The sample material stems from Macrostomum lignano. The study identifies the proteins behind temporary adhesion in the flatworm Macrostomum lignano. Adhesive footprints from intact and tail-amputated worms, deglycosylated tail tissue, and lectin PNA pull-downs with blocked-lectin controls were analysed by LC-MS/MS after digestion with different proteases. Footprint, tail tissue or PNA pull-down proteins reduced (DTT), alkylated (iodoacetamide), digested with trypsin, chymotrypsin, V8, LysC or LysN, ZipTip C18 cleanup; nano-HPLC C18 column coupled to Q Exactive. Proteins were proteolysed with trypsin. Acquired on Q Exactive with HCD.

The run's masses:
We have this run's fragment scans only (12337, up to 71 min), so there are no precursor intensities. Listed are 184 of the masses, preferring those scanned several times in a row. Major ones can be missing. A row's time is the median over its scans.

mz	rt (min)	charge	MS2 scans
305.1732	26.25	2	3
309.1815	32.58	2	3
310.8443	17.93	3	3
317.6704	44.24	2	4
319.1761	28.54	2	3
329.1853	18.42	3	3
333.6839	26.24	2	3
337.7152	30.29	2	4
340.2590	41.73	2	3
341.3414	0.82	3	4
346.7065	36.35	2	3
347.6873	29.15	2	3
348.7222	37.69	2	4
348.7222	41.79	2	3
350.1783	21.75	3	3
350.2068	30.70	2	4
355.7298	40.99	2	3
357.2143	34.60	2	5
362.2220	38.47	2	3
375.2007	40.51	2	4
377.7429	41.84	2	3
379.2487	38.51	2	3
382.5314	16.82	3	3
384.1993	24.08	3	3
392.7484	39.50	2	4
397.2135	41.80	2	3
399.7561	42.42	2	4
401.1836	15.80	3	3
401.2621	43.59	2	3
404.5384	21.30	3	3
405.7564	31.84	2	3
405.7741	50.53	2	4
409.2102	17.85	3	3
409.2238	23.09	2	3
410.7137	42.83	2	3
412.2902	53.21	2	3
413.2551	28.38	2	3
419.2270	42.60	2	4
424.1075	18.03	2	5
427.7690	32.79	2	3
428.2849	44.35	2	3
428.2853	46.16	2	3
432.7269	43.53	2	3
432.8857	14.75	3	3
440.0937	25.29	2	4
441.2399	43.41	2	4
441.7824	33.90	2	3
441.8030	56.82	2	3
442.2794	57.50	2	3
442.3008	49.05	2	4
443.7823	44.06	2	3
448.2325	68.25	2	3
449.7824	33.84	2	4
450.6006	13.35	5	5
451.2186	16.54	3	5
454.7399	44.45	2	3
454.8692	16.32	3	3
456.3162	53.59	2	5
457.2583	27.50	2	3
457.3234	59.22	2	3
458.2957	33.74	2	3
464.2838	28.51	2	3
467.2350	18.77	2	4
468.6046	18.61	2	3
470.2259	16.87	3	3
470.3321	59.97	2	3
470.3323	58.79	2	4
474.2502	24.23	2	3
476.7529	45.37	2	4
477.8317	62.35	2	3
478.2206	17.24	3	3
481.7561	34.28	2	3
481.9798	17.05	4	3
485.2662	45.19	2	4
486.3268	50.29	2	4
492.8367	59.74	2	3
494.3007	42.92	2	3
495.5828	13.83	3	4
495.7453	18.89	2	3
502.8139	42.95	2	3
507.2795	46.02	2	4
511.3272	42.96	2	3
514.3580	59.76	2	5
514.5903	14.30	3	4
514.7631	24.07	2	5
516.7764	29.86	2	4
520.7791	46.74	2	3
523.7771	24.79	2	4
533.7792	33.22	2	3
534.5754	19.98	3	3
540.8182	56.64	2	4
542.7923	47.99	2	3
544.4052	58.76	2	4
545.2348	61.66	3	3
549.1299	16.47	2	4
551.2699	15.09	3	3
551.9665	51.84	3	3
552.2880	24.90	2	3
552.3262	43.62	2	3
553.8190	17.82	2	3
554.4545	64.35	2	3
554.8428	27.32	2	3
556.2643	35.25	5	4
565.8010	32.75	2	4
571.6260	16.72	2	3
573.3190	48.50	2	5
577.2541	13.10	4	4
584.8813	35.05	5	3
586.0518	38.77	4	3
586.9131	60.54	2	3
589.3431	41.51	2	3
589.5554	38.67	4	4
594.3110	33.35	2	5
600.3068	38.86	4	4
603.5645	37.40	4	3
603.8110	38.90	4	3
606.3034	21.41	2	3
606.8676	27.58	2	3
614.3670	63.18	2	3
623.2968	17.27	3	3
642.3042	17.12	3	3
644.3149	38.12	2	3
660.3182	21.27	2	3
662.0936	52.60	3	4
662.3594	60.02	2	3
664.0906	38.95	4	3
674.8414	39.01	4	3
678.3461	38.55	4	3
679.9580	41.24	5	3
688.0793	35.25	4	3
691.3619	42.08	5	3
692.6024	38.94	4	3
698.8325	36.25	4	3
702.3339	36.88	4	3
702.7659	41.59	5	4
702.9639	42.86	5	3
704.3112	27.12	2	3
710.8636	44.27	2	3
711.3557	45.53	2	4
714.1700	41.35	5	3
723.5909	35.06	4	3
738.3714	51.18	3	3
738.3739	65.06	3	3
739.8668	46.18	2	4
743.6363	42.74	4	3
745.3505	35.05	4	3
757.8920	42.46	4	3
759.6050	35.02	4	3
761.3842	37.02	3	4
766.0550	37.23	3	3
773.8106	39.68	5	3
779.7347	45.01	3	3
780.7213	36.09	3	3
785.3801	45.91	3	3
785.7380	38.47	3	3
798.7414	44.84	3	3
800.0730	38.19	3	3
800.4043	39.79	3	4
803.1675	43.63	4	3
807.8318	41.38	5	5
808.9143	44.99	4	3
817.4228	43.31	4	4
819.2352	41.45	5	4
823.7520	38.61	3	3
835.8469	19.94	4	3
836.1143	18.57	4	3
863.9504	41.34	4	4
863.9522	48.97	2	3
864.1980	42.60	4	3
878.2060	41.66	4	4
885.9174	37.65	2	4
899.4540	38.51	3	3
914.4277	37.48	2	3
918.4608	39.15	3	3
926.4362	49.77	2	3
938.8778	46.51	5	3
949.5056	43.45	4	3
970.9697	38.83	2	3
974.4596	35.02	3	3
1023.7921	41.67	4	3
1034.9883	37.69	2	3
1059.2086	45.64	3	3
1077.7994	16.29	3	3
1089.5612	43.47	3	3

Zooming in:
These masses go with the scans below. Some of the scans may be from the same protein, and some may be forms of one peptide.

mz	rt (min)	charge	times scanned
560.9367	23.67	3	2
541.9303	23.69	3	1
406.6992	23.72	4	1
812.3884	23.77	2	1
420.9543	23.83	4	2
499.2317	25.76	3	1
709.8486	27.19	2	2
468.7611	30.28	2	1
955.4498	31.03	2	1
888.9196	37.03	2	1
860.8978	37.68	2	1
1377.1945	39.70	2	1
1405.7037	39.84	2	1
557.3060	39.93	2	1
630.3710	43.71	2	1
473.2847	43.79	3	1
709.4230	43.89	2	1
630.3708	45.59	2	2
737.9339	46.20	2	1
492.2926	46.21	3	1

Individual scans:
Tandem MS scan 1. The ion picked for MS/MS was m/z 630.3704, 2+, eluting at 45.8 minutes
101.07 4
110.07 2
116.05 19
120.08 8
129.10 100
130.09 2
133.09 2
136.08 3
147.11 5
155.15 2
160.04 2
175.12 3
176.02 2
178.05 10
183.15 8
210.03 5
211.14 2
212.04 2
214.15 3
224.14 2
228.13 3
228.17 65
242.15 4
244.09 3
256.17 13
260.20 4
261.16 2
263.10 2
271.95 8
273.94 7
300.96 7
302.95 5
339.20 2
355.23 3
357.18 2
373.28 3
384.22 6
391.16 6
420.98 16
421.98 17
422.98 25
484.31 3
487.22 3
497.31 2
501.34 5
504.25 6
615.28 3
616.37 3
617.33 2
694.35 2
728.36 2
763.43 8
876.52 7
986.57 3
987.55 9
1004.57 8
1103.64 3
Annotated peaks:
101.07	immonium Q
120.08	immonium F
129.10	a1
130.09	y1-NH3
147.11	y1
214.15	int QL-CO
228.13	int VQ
228.17	a2
242.15	int QL
244.09	int DQ
256.17	b2
260.20	y2
261.16	int LF
263.10	int FD
355.23	int QLL
357.18	int DQL
373.28	y3
384.22	b3
391.16	int FDQ
484.31	y4-NH3
497.31	b4
501.34	y4
504.25	int QLFD
616.37	y5
763.43	y6
876.52	y7
986.57	y8-H2O
987.55	y8-NH3
1004.57	y8
1103.64	y9
Interpretation: (+57.02)-VVQLFDQLLK, probability 85%
Protein: Vitellogenin domain-containing protein (A0A1I8JCU4)

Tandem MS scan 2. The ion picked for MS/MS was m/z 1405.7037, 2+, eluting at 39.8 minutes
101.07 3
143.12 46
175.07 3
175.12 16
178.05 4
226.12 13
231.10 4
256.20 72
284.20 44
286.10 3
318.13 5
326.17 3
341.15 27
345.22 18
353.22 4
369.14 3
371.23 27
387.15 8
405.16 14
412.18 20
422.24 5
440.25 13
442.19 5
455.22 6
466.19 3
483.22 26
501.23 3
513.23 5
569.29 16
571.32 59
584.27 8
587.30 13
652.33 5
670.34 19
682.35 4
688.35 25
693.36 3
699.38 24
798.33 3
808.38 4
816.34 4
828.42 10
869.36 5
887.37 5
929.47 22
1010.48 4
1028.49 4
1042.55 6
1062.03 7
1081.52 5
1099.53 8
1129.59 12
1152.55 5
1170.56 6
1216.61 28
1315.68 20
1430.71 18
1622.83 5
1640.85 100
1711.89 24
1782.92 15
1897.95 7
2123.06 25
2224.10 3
Annotated peaks:
101.07	immonium Q
143.12	a1
175.07	int SS
175.12	y1
226.12	int PQ
231.10	int ET
256.20	a2
284.20	b2
318.13	int SET
326.17	int PID
341.15	int PQD
345.22	y3
353.22	b3-H2O
371.23	b3
405.16	int SSET
412.18	int PQDA
440.25	b4-H2O
442.19	int TPQD
483.22	int PQDAA
569.29	b5-H2O
571.32	y5
587.30	b5
670.34	b6-H2O
682.35	y6-NH3
688.35	b6
699.38	y6
828.42	y7
929.47	y8
1010.48	b9-H2O
1028.49	b9
1042.55	y9
1062.03	y20++
1081.52	b10-H2O
1099.53	b10
1129.59	y10
1152.55	b11-H2O
1170.56	b11
1216.61	y11
1315.68	y12
1430.71	y13
1622.83	y15-H2O
1640.85	y15
1711.89	y16
1782.92	y17
1897.95	y18
2123.06	y20
2224.10	y21
Interpretation: (+57.02)-LLSSETPQDAAPIDVSSLTEQPEGIR, probability 70%
Protein: Vitellogenin domain-containing protein (A0A1I8JCU4), if the peptide is right

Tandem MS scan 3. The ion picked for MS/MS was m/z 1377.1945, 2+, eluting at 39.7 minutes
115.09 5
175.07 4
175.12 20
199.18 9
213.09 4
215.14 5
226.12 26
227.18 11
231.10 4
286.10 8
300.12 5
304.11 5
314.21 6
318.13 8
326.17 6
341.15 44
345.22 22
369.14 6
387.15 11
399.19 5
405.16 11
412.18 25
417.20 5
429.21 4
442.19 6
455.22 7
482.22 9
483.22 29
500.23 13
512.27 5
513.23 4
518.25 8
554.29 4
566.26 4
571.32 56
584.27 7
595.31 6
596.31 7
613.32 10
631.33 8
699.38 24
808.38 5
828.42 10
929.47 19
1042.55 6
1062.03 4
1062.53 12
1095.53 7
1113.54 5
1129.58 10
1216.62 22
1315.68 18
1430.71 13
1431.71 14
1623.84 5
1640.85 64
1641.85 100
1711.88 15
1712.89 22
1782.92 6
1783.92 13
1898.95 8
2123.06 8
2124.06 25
Annotated peaks:
175.07	int SS
175.12	y1
199.18	a2
213.09	int ET-H2O
215.14	int LT
226.12	int PQ
227.18	b2
231.10	int ET
286.10	int SSE-H2O
300.12	int SET-H2O
304.11	int SSE
314.21	b3
318.13	int SET
326.17	int PID
341.15	int PQD
345.22	y3
405.16	int SSET
412.18	int PQDA
417.20	int LSSE
442.19	int TPQD
483.22	int PQDAA
512.27	b5-H2O
554.29	y5-NH3
571.32	y5
613.32	b6-H2O
631.33	b6
699.38	y6
828.42	y7
929.47	y8
1042.55	y9
1062.03	y20++
1095.53	b11-H2O
1113.54	b11
1129.58	y10
1216.62	y11
1315.68	y12
1430.71	y13
1431.71	y13 iso1
1640.85	y15
1641.85	y15 iso1
1711.88	y16
1712.89	y16 iso1
1782.92	y17
2123.06	y20
Interpretation: LLSSETPQDAAPIDVSSLTEQPEGIR, probability 99%
Protein: Vitellogenin domain-containing protein (A0A1I8JCU4)

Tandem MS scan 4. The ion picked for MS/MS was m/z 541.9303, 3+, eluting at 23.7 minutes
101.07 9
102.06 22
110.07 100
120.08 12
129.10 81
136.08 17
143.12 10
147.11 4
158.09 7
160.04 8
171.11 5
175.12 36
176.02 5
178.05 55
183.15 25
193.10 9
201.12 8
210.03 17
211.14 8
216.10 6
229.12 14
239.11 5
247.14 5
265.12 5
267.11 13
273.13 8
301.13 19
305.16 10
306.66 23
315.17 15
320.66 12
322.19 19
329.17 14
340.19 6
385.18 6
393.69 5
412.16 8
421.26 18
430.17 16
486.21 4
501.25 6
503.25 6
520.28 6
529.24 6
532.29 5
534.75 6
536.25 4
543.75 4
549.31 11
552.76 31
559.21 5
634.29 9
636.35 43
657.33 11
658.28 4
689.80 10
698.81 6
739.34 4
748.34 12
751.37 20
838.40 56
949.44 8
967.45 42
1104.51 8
Annotated peaks:
101.07	immonium Q
102.06	immonium E
110.07	immonium H
120.08	immonium F
136.08	immonium Y
158.09	y1-NH3
175.12	y1
201.12	int VE-CO
211.14	b2-NH3
216.10	int SQ
229.12	int VE
239.11	int HE-CO
247.14	int VF
267.11	int HE
273.13	int YH-CO
301.13	int YH
305.16	y2-NH3
320.66	b5-NH3++
322.19	y2
329.17	b5++
340.19	b3-NH3
385.18	b6-NH3++
393.69	b6++
412.16	int EYH-H2O
421.26	y3
430.17	int EYH
486.21	b8-NH3++
503.25	b4-NH3
520.28	b4
529.24	int VEYH
532.29	y4-NH3
536.25	parent-NH3+++
543.75	y9-H2O++
549.31	y4
552.76	y9++
559.21	int EYHE
634.29	y10++
636.35	y5
657.33	b5
689.80	y11-H2O++
698.81	y11++
739.34	y12-H2O++
748.34	y12++
751.37	y6
838.40	y7
949.44	y8-H2O
967.45	y8
1104.51	y9
Interpretation: KVEYHESDSQVFR, probability 99%
Protein: Vitellogenin domain-containing protein (A0A1I8JCU4)

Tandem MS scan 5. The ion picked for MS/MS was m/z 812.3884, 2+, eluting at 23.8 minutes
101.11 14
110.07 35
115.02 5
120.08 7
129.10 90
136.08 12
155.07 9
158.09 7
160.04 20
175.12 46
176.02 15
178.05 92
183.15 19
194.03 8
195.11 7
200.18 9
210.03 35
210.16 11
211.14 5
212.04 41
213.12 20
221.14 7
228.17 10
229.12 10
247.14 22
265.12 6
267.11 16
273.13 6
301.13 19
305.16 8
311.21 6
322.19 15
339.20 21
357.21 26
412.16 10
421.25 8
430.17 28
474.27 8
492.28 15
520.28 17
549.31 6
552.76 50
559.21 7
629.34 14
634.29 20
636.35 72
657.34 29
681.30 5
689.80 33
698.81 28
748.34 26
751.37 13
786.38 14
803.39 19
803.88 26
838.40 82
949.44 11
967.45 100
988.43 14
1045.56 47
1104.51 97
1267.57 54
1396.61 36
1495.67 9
Same neutral mass as scan 4, at another charge and at about the same time. The peaks in common include scan 4's y6, y7, y8, y9, y9++, y10++, y11++ and y12++.
Annotated peaks:
101.11	a1
110.07	immonium H
120.08	immonium F
136.08	immonium Y
158.09	y1-NH3
175.12	y1
200.18	a2
210.16	b2-H2O
211.14	b2-NH3
228.17	b2
229.12	int VE
247.14	int VF
267.11	int HE
273.13	int YH-CO
301.13	int YH
305.16	y2-NH3
322.19	y2
339.20	b3-H2O
357.21	b3
412.16	int EYH-H2O
421.25	y3
430.17	int EYH
492.28	a4
520.28	b4
549.31	y4
552.76	y9++
559.21	int EYHE
629.34	a5
634.29	y10++
636.35	y5
657.34	b5
689.80	y11-H2O++
698.81	y11++
748.34	y12++
751.37	y6
786.38	b6
803.39	parent-H2O++
803.88	parent-NH3++
838.40	y7
949.44	y8-H2O
967.45	y8
988.43	b8
1104.51	y9
1267.57	y10
1396.61	y11
1495.67	y12
Interpretation: KVEYHESDSQVFR, probability 99%
Protein: Vitellogenin domain-containing protein (A0A1I8JCU4)

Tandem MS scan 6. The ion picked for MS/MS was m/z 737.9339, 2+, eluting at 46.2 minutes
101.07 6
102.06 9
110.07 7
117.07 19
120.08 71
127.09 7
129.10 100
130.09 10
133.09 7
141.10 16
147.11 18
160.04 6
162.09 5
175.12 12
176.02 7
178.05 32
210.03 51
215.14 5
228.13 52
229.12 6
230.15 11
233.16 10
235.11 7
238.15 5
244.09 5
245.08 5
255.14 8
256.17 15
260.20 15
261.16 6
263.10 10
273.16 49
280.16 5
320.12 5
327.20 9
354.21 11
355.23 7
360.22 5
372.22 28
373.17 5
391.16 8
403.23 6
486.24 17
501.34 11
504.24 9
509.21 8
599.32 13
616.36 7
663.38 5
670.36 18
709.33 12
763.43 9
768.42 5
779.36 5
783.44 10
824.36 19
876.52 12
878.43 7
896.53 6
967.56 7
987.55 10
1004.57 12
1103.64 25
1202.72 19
Compared with scan 1, the neutral mass is about 215.13 Da heavier. Recurring here: scan 1's y1, y2, y4, y5, y6, y7, y8 and y9.
Annotated peaks:
101.07	immonium Q
117.07	a1
120.08	immonium F
129.10	y1-H2O
130.09	y1-NH3
147.11	y1
255.14	b2-H2O
260.20	y2
273.16	b2
327.20	int VVQ
354.21	b3-H2O
355.23	int QLL
372.22	b3
391.16	int FDQ
501.34	y4
504.24	int QLFD
616.36	y5
763.43	y6
876.52	y7
987.55	y8-NH3
1004.57	y8
1103.64	y9
1202.72	y10
Interpretation: (+57.02)-SKVVQLFDQLLK, probability 60%; or SK(+57.02)VVQLFDQLLK, probability 10%
The doubt is over which residue is modified.
Protein: Vitellogenin domain-containing protein (A0A1I8JCU4), if the peptide is right

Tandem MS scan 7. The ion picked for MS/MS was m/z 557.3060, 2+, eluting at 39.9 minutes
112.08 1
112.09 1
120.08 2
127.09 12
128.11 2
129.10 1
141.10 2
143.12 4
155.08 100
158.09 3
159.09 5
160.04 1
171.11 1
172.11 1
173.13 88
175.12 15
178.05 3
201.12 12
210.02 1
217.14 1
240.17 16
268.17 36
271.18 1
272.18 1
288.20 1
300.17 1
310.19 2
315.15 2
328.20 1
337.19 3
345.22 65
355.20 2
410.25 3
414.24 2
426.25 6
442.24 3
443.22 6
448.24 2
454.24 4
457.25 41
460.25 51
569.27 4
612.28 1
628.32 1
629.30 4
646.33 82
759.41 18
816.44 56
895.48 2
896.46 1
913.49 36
Annotated peaks:
112.09	immonium R-NH3
127.09	int PG-CO
143.12	int GI-CO
155.08	int PG
158.09	y1-NH3
159.09	immonium W
171.11	int GI
173.13	a2
175.12	y1
201.12	b2
268.17	int LPG
271.18	y2-NH3
272.18	int IW-CO
288.20	y2
300.17	int IW
315.15	y5-NH3++
328.20	y3-NH3
337.19	b4-H2O
345.22	y3
355.20	b4
442.24	y4-H2O
443.22	y4-NH3
454.24	int PGIW
457.25	y8++
460.25	y4
569.27	int PGIWN(+0.98)
629.30	y5-NH3
646.33	y5
759.41	y6
816.44	y7
896.46	y8-NH3
913.49	y8
Interpretation: SLPGIWN(+0.98)GLR, probability 99%
Protein: Vitellogenin domain-containing protein (A0A1I8JCU4)

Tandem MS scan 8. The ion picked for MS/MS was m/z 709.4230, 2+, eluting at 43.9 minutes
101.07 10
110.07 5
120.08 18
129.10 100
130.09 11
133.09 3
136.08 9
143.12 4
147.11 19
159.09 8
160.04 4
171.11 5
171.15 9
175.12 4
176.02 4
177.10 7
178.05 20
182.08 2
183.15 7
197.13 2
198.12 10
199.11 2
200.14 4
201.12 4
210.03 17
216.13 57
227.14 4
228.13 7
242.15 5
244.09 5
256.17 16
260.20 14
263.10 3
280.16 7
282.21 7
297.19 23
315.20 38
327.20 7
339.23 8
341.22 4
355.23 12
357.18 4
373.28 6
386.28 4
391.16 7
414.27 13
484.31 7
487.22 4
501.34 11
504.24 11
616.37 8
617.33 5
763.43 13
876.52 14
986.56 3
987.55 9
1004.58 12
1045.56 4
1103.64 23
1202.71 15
Against scan 1, the neutral mass is about 158.11 Da heavier. Shared peaks include that scan's y2, y3, y4, y5, y6, y7, y8 and y9. Shifted by that mass: that scan's b2 to 414.27 (b4 here).
Annotated peaks:
101.07	immonium Q
120.08	immonium F
129.10	y1-H2O
130.09	y1-NH3
147.11	y1
198.12	b2-H2O
199.11	b2-NH3
200.14	int VQ-CO
216.13	b2
228.13	int VQ
242.15	int QL
244.09	int DQ
260.20	y2
263.10	int FD
297.19	b3-H2O
315.20	b3
327.20	int VVQ
341.22	int VQL
355.23	int QLL
357.18	int DQL
373.28	y3
386.28	a4
391.16	int FDQ
414.27	b4
484.31	y4-NH3
501.34	y4
504.24	int QLFD
616.37	y5
763.43	y6
876.52	y7
986.56	y8-H2O
987.55	y8-NH3
1004.58	y8
1045.56	b9
1103.64	y9
1202.71	y10
Interpretation: SKVVQLFDQLLK, probability 99%
Protein: Vitellogenin domain-containing protein (A0A1I8JCU4)

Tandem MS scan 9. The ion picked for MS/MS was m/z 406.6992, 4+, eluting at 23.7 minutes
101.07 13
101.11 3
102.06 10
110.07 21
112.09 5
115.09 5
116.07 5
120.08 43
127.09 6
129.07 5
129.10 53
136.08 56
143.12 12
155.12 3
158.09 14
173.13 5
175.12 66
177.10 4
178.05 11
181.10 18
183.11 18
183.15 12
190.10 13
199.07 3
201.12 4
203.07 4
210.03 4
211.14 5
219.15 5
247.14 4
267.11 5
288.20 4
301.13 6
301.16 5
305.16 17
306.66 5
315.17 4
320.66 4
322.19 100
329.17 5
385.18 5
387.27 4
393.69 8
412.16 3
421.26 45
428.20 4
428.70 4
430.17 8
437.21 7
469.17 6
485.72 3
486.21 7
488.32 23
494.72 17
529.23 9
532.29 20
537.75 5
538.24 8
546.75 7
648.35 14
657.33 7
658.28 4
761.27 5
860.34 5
The same neutral mass as scan 4, at another charge and at about the same time. Shared peaks include scan 4's b5, b5++, b6++, y1, y2 and y3.
Annotated peaks:
101.07	immonium Q
101.11	a1
102.06	immonium E
110.07	immonium H
112.09	immonium R-NH3
120.08	immonium F
136.08	immonium Y
158.09	y1-NH3
175.12	y1
203.07	int SD
211.14	b2-NH3
219.15	int VF-CO
247.14	int VF
267.11	int HE
301.13	int YH
305.16	y2-NH3
320.66	b5-NH3++
322.19	y2
329.17	b5++
385.18	b6-NH3++
393.69	b6++
412.16	int EYH-H2O
421.26	y3
428.20	b7-H2O++
428.70	b7-NH3++
430.17	int EYH
437.21	b7++
469.17	int HESD
485.72	b8-H2O++
486.21	b8-NH3++
494.72	b8++
529.23	b9-H2O++
532.29	y4-NH3
538.24	b9++
657.33	b5
Interpretation: KVEYHESDSQVFR, probability 99%
Protein: Vitellogenin domain-containing protein (A0A1I8JCU4)

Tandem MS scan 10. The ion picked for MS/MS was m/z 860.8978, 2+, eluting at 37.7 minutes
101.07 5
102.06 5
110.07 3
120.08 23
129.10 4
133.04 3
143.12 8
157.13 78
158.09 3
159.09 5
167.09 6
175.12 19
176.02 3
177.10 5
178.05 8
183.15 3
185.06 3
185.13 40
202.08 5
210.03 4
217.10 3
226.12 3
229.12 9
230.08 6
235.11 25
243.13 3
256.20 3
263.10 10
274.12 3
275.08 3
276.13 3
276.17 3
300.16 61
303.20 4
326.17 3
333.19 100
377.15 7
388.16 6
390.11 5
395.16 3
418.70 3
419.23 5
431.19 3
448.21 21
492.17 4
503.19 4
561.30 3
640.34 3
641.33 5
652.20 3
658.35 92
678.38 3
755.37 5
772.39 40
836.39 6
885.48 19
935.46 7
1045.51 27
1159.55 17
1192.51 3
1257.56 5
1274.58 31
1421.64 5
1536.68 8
Annotated peaks:
120.08	immonium F
133.04	immonium C(cam)
157.13	a2
158.09	y1-NH3
175.12	y1
185.13	b2
202.08	int N(+0.98)N-CO
229.12	int ID
230.08	int N(+0.98)N
235.11	int DF-CO
263.10	int DF
274.12	int C(+57.02)L
275.08	int NC(+57.02)
276.17	y2
300.16	b3
326.17	int PID
333.19	y3
377.15	int FN(+0.98)N
388.16	int NC(+57.02)L
390.11	int N(+0.98)NC(+57.02)
431.19	y4-NH3
448.21	y4
492.17	int DFN(+0.98)N
503.19	int N(+0.98)NC(+57.02)L
561.30	y5
640.34	y6-H2O
641.33	y6-NH3
658.35	y6
755.37	y7-NH3
772.39	y7
885.48	y8
1045.51	y9
1159.55	y10
1257.56	y11-NH3
1274.58	y11
1421.64	y12
1536.68	y13
Interpretation: AIDFN(+0.98)NC(+57.02)LNPIDGTR, probability 99%
Protein: Vitellogenin domain-containing protein (A0A1I8JCU4)

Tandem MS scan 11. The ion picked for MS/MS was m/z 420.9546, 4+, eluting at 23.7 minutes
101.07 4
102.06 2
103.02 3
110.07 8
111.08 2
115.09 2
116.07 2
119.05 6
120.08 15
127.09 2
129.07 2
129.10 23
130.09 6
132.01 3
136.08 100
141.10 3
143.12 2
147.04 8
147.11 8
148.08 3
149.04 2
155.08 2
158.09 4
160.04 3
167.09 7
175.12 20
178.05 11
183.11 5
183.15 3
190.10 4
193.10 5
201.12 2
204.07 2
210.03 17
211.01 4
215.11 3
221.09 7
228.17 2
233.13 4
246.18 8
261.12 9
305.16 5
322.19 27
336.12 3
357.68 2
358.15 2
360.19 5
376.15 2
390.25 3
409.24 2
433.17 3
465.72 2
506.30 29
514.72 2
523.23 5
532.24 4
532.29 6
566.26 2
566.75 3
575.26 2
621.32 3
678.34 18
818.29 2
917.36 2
Compared with scan 4, the neutral mass is about 57.02 Da heavier. Recurring here: that scan's y1 and y2. Shifted by that mass, divided by the ion's charge: that scan's b5++ to 357.68.
Annotated peaks:
101.07	immonium Q
102.06	immonium E
110.07	immonium H
120.08	immonium F
136.08	immonium Y
158.09	y1-NH3
175.12	y1
228.17	b2
305.16	y2-NH3
322.19	y2
357.68	b5++
358.15	int YH(+57.02)
465.72	b7++
514.72	b8-NH3++
523.23	b8++
532.29	y4-NH3
566.75	b9++
Interpretation: KVEYH(+57.02)ESDSQVFR, probability 65%; or KVE(+57.02)YHESDSQVFR, probability 5%
The doubt is over which residue is modified.
Protein: Vitellogenin domain-containing protein (A0A1I8JCU4), if the peptide is right

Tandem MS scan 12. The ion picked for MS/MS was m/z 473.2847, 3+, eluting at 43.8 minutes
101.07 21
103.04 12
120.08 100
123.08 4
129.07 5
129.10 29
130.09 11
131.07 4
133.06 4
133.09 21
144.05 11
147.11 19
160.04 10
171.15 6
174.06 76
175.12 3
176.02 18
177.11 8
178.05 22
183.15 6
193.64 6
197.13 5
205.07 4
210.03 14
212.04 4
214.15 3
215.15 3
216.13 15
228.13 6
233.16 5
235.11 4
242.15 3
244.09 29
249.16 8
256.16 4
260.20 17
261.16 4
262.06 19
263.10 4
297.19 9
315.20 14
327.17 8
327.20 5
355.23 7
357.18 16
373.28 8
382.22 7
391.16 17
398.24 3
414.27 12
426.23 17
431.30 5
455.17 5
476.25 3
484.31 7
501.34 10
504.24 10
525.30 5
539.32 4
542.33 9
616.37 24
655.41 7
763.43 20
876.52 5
The same neutral mass as scan 8, in a different charge state and at about the same time. Shared peaks include that scan's b4, y1, y2, y3, y4, y5, y6 and y7.
Annotated peaks:
101.07	immonium Q
120.08	immonium F
129.10	y1-H2O
130.09	y1-NH3
147.11	y1
216.13	b2
260.20	y2
297.19	b3-H2O
315.20	b3
327.20	int VVQ
355.23	int QLL
357.18	int DQL
373.28	y3
391.16	int FDQ
414.27	b4
484.31	y4-NH3
501.34	y4
504.24	int QLFD
525.30	b5-NH3
542.33	b5
616.37	y5
655.41	b6
763.43	y6
876.52	y7
Interpretation: SKVVQLFDQLLK, probability 99%
Protein: Vitellogenin domain-containing protein (A0A1I8JCU4)

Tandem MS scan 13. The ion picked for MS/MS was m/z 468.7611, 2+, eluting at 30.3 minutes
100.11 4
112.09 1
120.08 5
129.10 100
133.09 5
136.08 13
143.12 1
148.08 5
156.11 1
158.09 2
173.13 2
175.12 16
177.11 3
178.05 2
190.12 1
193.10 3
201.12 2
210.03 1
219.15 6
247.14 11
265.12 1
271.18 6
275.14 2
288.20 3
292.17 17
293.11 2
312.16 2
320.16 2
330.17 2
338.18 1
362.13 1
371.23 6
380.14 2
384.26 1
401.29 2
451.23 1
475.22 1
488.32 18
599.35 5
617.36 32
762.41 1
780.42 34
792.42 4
Annotated peaks:
112.09	immonium R-NH3
129.10	a1
136.08	immonium Y
158.09	y1-NH3
173.13	int SI-CO
175.12	y1
201.12	int SI
265.12	int YE-CO
271.18	y2-NH3
288.20	y2
292.17	a2
293.11	int YE
312.16	int ESI-H2O
320.16	b2
330.17	int ESI
362.13	int YES-H2O
380.14	int YES
384.26	y3-NH3
401.29	y3
488.32	y4
599.35	y5-H2O
617.36	y5
780.42	y6
Interpretation: (+57.02)-VYESILR, probability 85%
Protein: Vitellogenin domain-containing protein (A0A1I8JCU4)

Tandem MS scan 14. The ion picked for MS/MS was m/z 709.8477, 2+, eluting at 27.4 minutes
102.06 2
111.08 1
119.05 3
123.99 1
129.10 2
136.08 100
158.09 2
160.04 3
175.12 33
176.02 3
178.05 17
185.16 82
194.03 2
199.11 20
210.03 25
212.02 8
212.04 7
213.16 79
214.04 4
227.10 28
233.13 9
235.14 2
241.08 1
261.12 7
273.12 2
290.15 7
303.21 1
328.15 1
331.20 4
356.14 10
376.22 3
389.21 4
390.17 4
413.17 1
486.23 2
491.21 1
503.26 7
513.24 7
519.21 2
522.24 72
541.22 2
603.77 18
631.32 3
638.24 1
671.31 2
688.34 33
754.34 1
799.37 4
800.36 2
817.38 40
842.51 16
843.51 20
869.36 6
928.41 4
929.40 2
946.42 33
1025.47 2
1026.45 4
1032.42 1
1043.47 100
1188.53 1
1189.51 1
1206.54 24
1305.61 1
Annotated peaks:
102.06	immonium E
136.08	immonium Y
158.09	y1-NH3
175.12	y1
185.16	a2
199.11	int PE-CO
213.16	b2
227.10	int PE
233.13	int YP-CO
261.12	int YP
273.12	y2-NH3
290.15	y2
356.14	int PEE
376.22	b3
389.21	y3
390.17	int YPE
413.17	int PEEG
486.23	y4-NH3
503.26	y4
513.24	y9-H2O++
519.21	int YPEE
522.24	y9++
541.22	int PEEGQ
603.77	y10++
631.32	y5
671.31	y6-NH3
688.34	y6
799.37	y7-H2O
800.36	y7-NH3
817.38	y7
928.41	y8-H2O
929.40	y8-NH3
946.42	y8
1025.47	y9-H2O
1026.45	y9-NH3
1043.47	y9
1188.53	y10-H2O
1189.51	y10-NH3
1206.54	y10
1305.61	y11
Interpretation: LVYPEEGQNVDR, probability 99%
Protein: Vitellogenin domain-containing protein (A0A1I8JCU4)

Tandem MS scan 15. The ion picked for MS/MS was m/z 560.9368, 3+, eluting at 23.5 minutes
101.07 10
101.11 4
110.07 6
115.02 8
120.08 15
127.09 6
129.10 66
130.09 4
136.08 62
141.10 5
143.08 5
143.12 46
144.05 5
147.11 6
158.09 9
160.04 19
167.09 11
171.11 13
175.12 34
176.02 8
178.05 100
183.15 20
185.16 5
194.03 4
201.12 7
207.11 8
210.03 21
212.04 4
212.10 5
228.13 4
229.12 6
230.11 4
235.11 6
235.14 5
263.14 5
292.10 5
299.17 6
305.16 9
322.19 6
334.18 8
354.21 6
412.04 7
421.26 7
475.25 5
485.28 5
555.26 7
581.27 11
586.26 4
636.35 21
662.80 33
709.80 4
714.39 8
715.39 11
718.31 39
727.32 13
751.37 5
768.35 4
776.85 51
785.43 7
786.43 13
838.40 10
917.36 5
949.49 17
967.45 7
Compared with scan 4, this peptide measures about 57.02 Da heavier. Shared peaks include scan 4's y1, y2, y3, y5, y6, y7 and y8. Shifted by that mass, divided by the ion's charge: scan 4's y9++ to 581.27, y10++ to 662.80, y11++ to 727.32, y12++ to 776.85.
Annotated peaks:
101.07	immonium Q
101.11	a1
110.07	immonium H
120.08	immonium F
136.08	immonium Y
158.09	y1-NH3
175.12	y1
201.12	int VE-CO
228.13	int QV
229.12	int VE
305.16	y2-NH3
322.19	y2
421.26	y3
555.26	parent-NH3+++
581.27	y9++
586.26	int VEYH(+57.02)
636.35	y5
662.80	y10++
718.31	y11-H2O++
727.32	y11++
751.37	y6
768.35	y12-NH3++
776.85	y12++
838.40	y7
967.45	y8
Interpretation: KVEYH(+57.02)ESDSQVFR, probability 90%
Protein: Vitellogenin domain-containing protein (A0A1I8JCU4)

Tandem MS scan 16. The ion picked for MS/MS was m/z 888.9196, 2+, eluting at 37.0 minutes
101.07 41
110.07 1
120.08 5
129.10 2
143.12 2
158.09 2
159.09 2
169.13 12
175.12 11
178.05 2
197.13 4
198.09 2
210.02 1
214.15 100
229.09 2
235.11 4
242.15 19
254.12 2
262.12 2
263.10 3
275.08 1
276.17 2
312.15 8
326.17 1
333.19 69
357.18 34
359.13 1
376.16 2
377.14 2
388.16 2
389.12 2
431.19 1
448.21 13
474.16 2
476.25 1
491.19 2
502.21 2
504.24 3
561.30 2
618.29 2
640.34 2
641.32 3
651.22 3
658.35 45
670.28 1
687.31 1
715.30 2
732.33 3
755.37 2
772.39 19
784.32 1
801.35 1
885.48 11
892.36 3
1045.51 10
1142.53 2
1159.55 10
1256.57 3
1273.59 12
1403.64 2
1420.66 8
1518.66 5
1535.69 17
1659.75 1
Relative to scan 10, the neutral mass is about 56.04 Da heavier. The peaks in common include that scan's y3, y4, y5, y6, y7, y8, y9 and y10.
Annotated peaks:
101.07	a1
120.08	immonium F
158.09	y1-NH3
175.12	y1
214.15	a2
229.09	int NN
235.11	int DF-CO
242.15	b2
262.12	int FN
263.10	int DF
275.08	int NC(+57.02)
276.17	y2
326.17	int PID
333.19	y3
357.18	b3
376.16	int FNN
377.14	int DFN
388.16	int NC(+57.02)L
389.12	int NNC(+57.02)
431.19	y4-NH3
448.21	y4
476.25	a4
491.19	int DFNN
502.21	int NNC(+57.02)L
504.24	b4
561.30	y5
618.29	b5
640.34	y6-H2O
641.32	y6-NH3
658.35	y6
715.30	b6-NH3
732.33	b6
755.37	y7-NH3
772.39	y7
885.48	y8
892.36	b7
1045.51	y9
1142.53	y10-NH3
1159.55	y10
1256.57	y11-NH3
1273.59	y11
1403.64	y12-NH3
1420.66	y12
1518.66	y13-NH3
1535.69	y13
Interpretation: (+57.02)-AIDFNNC(+57.02)LNPIDGTR, probability 70%
Protein: Vitellogenin domain-containing protein (A0A1I8JCU4), if the peptide is right

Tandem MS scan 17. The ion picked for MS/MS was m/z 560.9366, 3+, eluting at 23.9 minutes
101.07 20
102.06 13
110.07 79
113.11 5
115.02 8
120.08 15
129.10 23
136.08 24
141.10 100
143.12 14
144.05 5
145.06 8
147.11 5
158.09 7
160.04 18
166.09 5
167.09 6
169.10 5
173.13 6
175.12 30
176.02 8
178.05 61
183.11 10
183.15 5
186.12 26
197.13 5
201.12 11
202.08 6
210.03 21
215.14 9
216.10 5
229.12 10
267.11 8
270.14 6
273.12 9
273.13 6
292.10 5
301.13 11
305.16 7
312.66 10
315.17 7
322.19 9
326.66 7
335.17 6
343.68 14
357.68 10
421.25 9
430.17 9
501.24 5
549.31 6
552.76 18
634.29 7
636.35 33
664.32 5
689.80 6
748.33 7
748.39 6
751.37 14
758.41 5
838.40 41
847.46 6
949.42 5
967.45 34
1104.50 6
Same precursor as scan 15 and at about the same time. A modification may sit on another residue here, which would move the fragments between the two sites. Shared peaks include that scan's y1, y2, y3, y5, y6, y7 and y8.
Annotated peaks:
101.07	immonium Q
102.06	immonium E
110.07	immonium H
120.08	immonium F
136.08	immonium Y
158.09	y1-NH3
175.12	y1
186.12	b1
201.12	int VE-CO
216.10	int SQ
229.12	int VE
267.11	int HE
273.13	int YH-CO
301.13	int YH
305.16	y2-NH3
315.17	int SQV
322.19	y2
357.68	b5++
421.25	y3
430.17	int EYH
549.31	y4
552.76	y9++
634.29	y10++
636.35	y5
689.80	y11-H2O++
751.37	y6
838.40	y7
967.45	y8
1104.50	y9
Interpretation: (+57.02)-KVEYHESDSQVFR, probability 80%; or K(+57.02)VEYHESDSQVFR, probability 10%
The doubt is over which residue is modified.
Protein: Vitellogenin domain-containing protein (A0A1I8JCU4)

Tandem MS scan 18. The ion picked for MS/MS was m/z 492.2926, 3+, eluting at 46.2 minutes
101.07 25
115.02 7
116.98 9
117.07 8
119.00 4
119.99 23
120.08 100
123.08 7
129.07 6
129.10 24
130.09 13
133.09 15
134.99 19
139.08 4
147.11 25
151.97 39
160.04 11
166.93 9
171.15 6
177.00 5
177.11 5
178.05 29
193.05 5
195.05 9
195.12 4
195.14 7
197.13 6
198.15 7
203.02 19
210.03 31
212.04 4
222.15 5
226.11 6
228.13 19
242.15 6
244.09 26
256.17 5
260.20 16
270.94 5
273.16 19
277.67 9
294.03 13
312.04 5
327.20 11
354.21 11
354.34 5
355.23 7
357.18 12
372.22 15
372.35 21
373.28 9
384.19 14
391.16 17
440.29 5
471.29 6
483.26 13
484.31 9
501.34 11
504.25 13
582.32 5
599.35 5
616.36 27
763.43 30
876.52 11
Compared with scan 12, the neutral mass is about 57.02 Da heavier. The peaks in common include that scan's y1, y2, y3, y4, y5, y6 and y7. Moved by the same mass: scan 12's b2 to 273.16, b3 to 372.22, b4 to 471.29, b5 to 599.35.
Annotated peaks:
101.07	immonium Q
117.07	a1
120.08	immonium F
129.10	y1-H2O
130.09	y1-NH3
147.11	y1
260.20	y2
273.16	b2
327.20	int VVQ
354.21	b3-H2O
355.23	int QLL
357.18	int DQL
372.22	b3
373.28	y3
391.16	int FDQ
440.29	int VVQL
471.29	b4
484.31	y4-NH3
501.34	y4
504.25	int QLFD
582.32	b5-NH3
599.35	b5
616.36	y5
763.43	y6
876.52	y7
Interpretation: (+57.02)-SKVVQLFDQLLK, probability 65%; or SK(+57.02)VVQLFDQLLK, probability 10%
The doubt is over which residue is modified.
Protein: Vitellogenin domain-containing protein (A0A1I8JCU4), if the peptide is right

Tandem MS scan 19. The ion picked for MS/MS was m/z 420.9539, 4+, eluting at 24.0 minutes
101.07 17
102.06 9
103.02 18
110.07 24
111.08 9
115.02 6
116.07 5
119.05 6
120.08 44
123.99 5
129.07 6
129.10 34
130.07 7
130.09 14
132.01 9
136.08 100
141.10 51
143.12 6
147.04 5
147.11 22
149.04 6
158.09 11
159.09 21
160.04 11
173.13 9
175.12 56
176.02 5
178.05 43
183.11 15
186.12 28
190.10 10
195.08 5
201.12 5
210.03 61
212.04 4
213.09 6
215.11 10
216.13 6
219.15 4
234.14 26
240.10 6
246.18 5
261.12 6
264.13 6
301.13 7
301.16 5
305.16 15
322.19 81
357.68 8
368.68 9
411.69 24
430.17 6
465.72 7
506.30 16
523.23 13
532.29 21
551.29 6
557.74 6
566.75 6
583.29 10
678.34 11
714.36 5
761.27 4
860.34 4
Relative to scan 4, the neutral mass is about 57.02 Da heavier. Shared peaks include that scan's y1 and y2. Moved by the same mass, divided by the ion's charge: that scan's b5 to 714.36, b5++ to 357.68.
Annotated peaks:
101.07	immonium Q
102.06	immonium E
110.07	immonium H
120.08	immonium F
136.08	immonium Y
158.09	y1-NH3
175.12	y1
186.12	b1
301.13	int YH
305.16	y2-NH3
322.19	y2
357.68	b5++
430.17	int EYH
465.72	b7++
523.23	b8++
532.29	y4-NH3
557.74	b9-H2O++
566.75	b9++
714.36	b5
Interpretation: (+57.02)-KVEYHESDSQVFR, probability 60%; or KVEYH(+57.02)ESDSQVFR, probability 20%; or K(+57.02)VEYHESDSQVFR, probability 5%
The doubt is over which residue is modified.
Protein: Vitellogenin domain-containing protein (A0A1I8JCU4)

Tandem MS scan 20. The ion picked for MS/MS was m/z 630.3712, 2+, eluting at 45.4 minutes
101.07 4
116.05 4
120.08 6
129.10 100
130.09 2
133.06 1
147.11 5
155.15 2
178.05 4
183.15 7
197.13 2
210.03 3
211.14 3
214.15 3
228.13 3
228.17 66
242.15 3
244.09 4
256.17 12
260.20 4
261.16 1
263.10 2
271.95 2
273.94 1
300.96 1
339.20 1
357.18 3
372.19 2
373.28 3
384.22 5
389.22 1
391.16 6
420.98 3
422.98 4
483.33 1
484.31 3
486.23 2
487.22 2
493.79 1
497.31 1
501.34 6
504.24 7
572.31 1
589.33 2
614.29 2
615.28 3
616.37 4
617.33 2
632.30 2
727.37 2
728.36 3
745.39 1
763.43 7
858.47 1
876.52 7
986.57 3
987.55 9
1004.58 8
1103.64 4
Same precursor as scan 1 and at about the same time. Recurring here: that scan's y2, y3, y4, y5, y6, y7, y8 and y9.
Annotated peaks:
101.07	immonium Q
120.08	immonium F
129.10	a1
130.09	y1-NH3
147.11	y1
214.15	int QL-CO
228.13	int VQ
228.17	a2
242.15	int QL
244.09	int DQ
256.17	b2
260.20	y2
261.16	int LF
263.10	int FD
357.18	int DQL
373.28	y3
384.22	b3
389.22	int QLF
391.16	int FDQ
483.33	y4-H2O
484.31	y4-NH3
493.79	y8-H2O++
497.31	b4
501.34	y4
504.24	int QLFD
616.37	y5
763.43	y6
876.52	y7
986.57	y8-H2O
987.55	y8-NH3
1004.58	y8
1103.64	y9
Interpretation: (+57.02)-VVQLFDQLLK, probability 85%
Protein: Vitellogenin domain-containing protein (A0A1I8JCU4)

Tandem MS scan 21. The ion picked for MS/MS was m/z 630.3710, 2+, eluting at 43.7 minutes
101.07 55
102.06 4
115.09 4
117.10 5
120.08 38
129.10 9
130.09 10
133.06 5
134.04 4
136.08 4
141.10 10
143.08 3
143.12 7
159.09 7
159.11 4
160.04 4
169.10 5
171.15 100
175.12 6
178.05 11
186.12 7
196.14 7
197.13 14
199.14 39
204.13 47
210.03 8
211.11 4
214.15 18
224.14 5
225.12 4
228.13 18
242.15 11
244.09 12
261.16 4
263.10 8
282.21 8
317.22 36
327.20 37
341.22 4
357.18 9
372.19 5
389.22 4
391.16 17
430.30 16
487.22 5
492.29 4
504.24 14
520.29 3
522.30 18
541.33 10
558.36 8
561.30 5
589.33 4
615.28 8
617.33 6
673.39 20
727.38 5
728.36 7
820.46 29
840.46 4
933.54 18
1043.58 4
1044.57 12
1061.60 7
Annotated peaks: nothing assigned
Interpretation: unidentified

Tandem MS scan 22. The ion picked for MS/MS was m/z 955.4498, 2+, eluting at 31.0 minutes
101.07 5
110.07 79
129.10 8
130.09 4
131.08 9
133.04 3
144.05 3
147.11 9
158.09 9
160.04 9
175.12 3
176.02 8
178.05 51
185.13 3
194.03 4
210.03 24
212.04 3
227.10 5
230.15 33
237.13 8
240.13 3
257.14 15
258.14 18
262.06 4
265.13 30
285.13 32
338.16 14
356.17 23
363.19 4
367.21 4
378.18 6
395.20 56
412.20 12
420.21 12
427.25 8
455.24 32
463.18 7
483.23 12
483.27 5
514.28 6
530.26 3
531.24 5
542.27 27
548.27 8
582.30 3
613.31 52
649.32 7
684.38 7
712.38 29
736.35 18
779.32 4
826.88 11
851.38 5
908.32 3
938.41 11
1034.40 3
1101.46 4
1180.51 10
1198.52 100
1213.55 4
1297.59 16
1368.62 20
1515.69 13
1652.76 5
Annotated peaks:
101.07	immonium Q
110.07	immonium H
129.10	y1-H2O
130.09	y1-NH3
131.08	a1
147.11	y1
230.15	a2
237.13	int VH
240.13	b2-H2O
257.14	int HF-CO
258.14	b2
285.13	int HF
356.17	int HFA
363.19	y3
367.21	a3
395.20	b3
420.21	y4
455.24	int VHFA
463.18	int PYSD
514.28	a4
530.26	y5-H2O
531.24	y5-NH3
542.27	b4
548.27	y5
613.31	b5
649.32	y6
684.38	a6
712.38	b6
736.35	y7
826.88	y15++
851.38	y8
938.41	y9
1101.46	y10
1180.51	y11-H2O
1198.52	y11
1297.59	y12
1368.62	y13
1515.69	y14
1652.76	y15
Interpretation: (+57.02)-TVHFAVPYSDSTQGSEK, probability 75%
Protein: Vitellogenin domain-containing protein (A0A1I8JCU4), if the peptide is right

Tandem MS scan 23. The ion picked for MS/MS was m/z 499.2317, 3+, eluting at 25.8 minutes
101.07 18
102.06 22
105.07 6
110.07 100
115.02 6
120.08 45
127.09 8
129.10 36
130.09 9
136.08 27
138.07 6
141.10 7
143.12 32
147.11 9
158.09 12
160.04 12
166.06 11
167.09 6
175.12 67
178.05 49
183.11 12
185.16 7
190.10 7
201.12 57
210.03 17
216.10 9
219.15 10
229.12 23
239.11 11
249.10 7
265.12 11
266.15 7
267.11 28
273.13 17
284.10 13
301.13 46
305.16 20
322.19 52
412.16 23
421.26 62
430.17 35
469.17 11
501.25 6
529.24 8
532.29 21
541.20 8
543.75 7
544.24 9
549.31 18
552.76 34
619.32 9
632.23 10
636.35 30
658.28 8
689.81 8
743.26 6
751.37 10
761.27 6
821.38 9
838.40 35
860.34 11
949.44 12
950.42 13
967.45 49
Relative to scan 5, the neutral mass is about 128.09 Da lighter. Shared peaks include scan 5's y2, y3, y4, y5, y6, y7, y8 and y9++. Moved by the same mass: scan 5's b3 to 229.12 (b2 here), b5 to 529.24 (b4 here), b6 to 658.28 (b5 here), b8 to 860.34 (b7 here).
Annotated peaks:
101.07	immonium Q
102.06	immonium E
110.07	immonium H
120.08	immonium F
136.08	immonium Y
158.09	y1-NH3
175.12	y1
201.12	a2
216.10	int SQ
229.12	b2
239.11	int HE-CO
249.10	int HE-H2O
267.11	int HE
273.13	int YH-CO
301.13	int YH
305.16	y2-NH3
322.19	y2
412.16	int EYH-H2O
421.26	y3
430.17	int EYH
469.17	int HESD
501.25	a4
529.24	b4
532.29	y4-NH3
543.75	y9-H2O++
544.24	y9-NH3++
549.31	y4
552.76	y9++
619.32	y5-NH3
636.35	y5
658.28	b5
689.81	y11-H2O++
751.37	y6
821.38	y7-NH3
838.40	y7
860.34	b7
949.44	y8-H2O
950.42	y8-NH3
967.45	y8
Interpretation: VEYHESDSQVFR, probability 99%
Protein: Vitellogenin domain-containing protein (A0A1I8JCU4)

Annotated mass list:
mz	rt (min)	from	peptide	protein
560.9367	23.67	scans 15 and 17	KVEYH(+57.02)ESDSQVFR	Vitellogenin domain-containing protein (A0A1I8JCU4)
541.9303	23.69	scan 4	KVEYHESDSQVFR	Vitellogenin domain-containing protein (A0A1I8JCU4)
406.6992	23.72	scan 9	KVEYHESDSQVFR	Vitellogenin domain-containing protein (A0A1I8JCU4)
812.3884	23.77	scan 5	KVEYHESDSQVFR	Vitellogenin domain-containing protein (A0A1I8JCU4)
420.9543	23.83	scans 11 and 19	KVEYH(+57.02)ESDSQVFR (uncertain)	Vitellogenin domain-containing protein (A0A1I8JCU4), if the peptide is right
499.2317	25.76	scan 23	VEYHESDSQVFR	Vitellogenin domain-containing protein (A0A1I8JCU4)
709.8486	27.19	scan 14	LVYPEEGQNVDR	Vitellogenin domain-containing protein (A0A1I8JCU4)
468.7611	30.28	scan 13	(+57.02)-VYESILR	Vitellogenin domain-containing protein (A0A1I8JCU4)
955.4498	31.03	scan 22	(+57.02)-TVHFAVPYSDSTQGSEK (uncertain)	Vitellogenin domain-containing protein (A0A1I8JCU4), if the peptide is right
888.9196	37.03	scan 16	(+57.02)-AIDFNNC(+57.02)LNPIDGTR (uncertain)	Vitellogenin domain-containing protein (A0A1I8JCU4), if the peptide is right
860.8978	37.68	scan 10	AIDFN(+0.98)NC(+57.02)LNPIDGTR	Vitellogenin domain-containing protein (A0A1I8JCU4)
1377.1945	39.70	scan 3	LLSSETPQDAAPIDVSSLTEQPEGIR	Vitellogenin domain-containing protein (A0A1I8JCU4)
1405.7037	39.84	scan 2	(+57.02)-LLSSETPQDAAPIDVSSLTEQPEGIR (uncertain)	Vitellogenin domain-containing protein (A0A1I8JCU4), if the peptide is right
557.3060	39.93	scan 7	SLPGIWN(+0.98)GLR	Vitellogenin domain-containing protein (A0A1I8JCU4)
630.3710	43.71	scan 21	no label	-
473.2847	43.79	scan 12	SKVVQLFDQLLK	Vitellogenin domain-containing protein (A0A1I8JCU4)
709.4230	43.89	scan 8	SKVVQLFDQLLK	Vitellogenin domain-containing protein (A0A1I8JCU4)
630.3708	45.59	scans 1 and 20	(+57.02)-VVQLFDQLLK	Vitellogenin domain-containing protein (A0A1I8JCU4)
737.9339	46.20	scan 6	(+57.02)-SKVVQLFDQLLK (uncertain)	Vitellogenin domain-containing protein (A0A1I8JCU4), if the peptide is right
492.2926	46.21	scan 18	(+57.02)-SKVVQLFDQLLK (uncertain)	Vitellogenin domain-containing protein (A0A1I8JCU4), if the peptide is right

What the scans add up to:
- Scans 1, 3, 4, 5, 7, 8, 9, 10, 12, 13, 14, 15, 17, 19, 20 and 23: 9 peptides of Vitellogenin domain-containing protein (A0A1I8JCU4). These scans cover residues 200-212, 216-240, 308-345, 350-361 and 371-377 of its 2081 residues. Scans 2, 6, 11, 16, 18 and 22 may belong here too.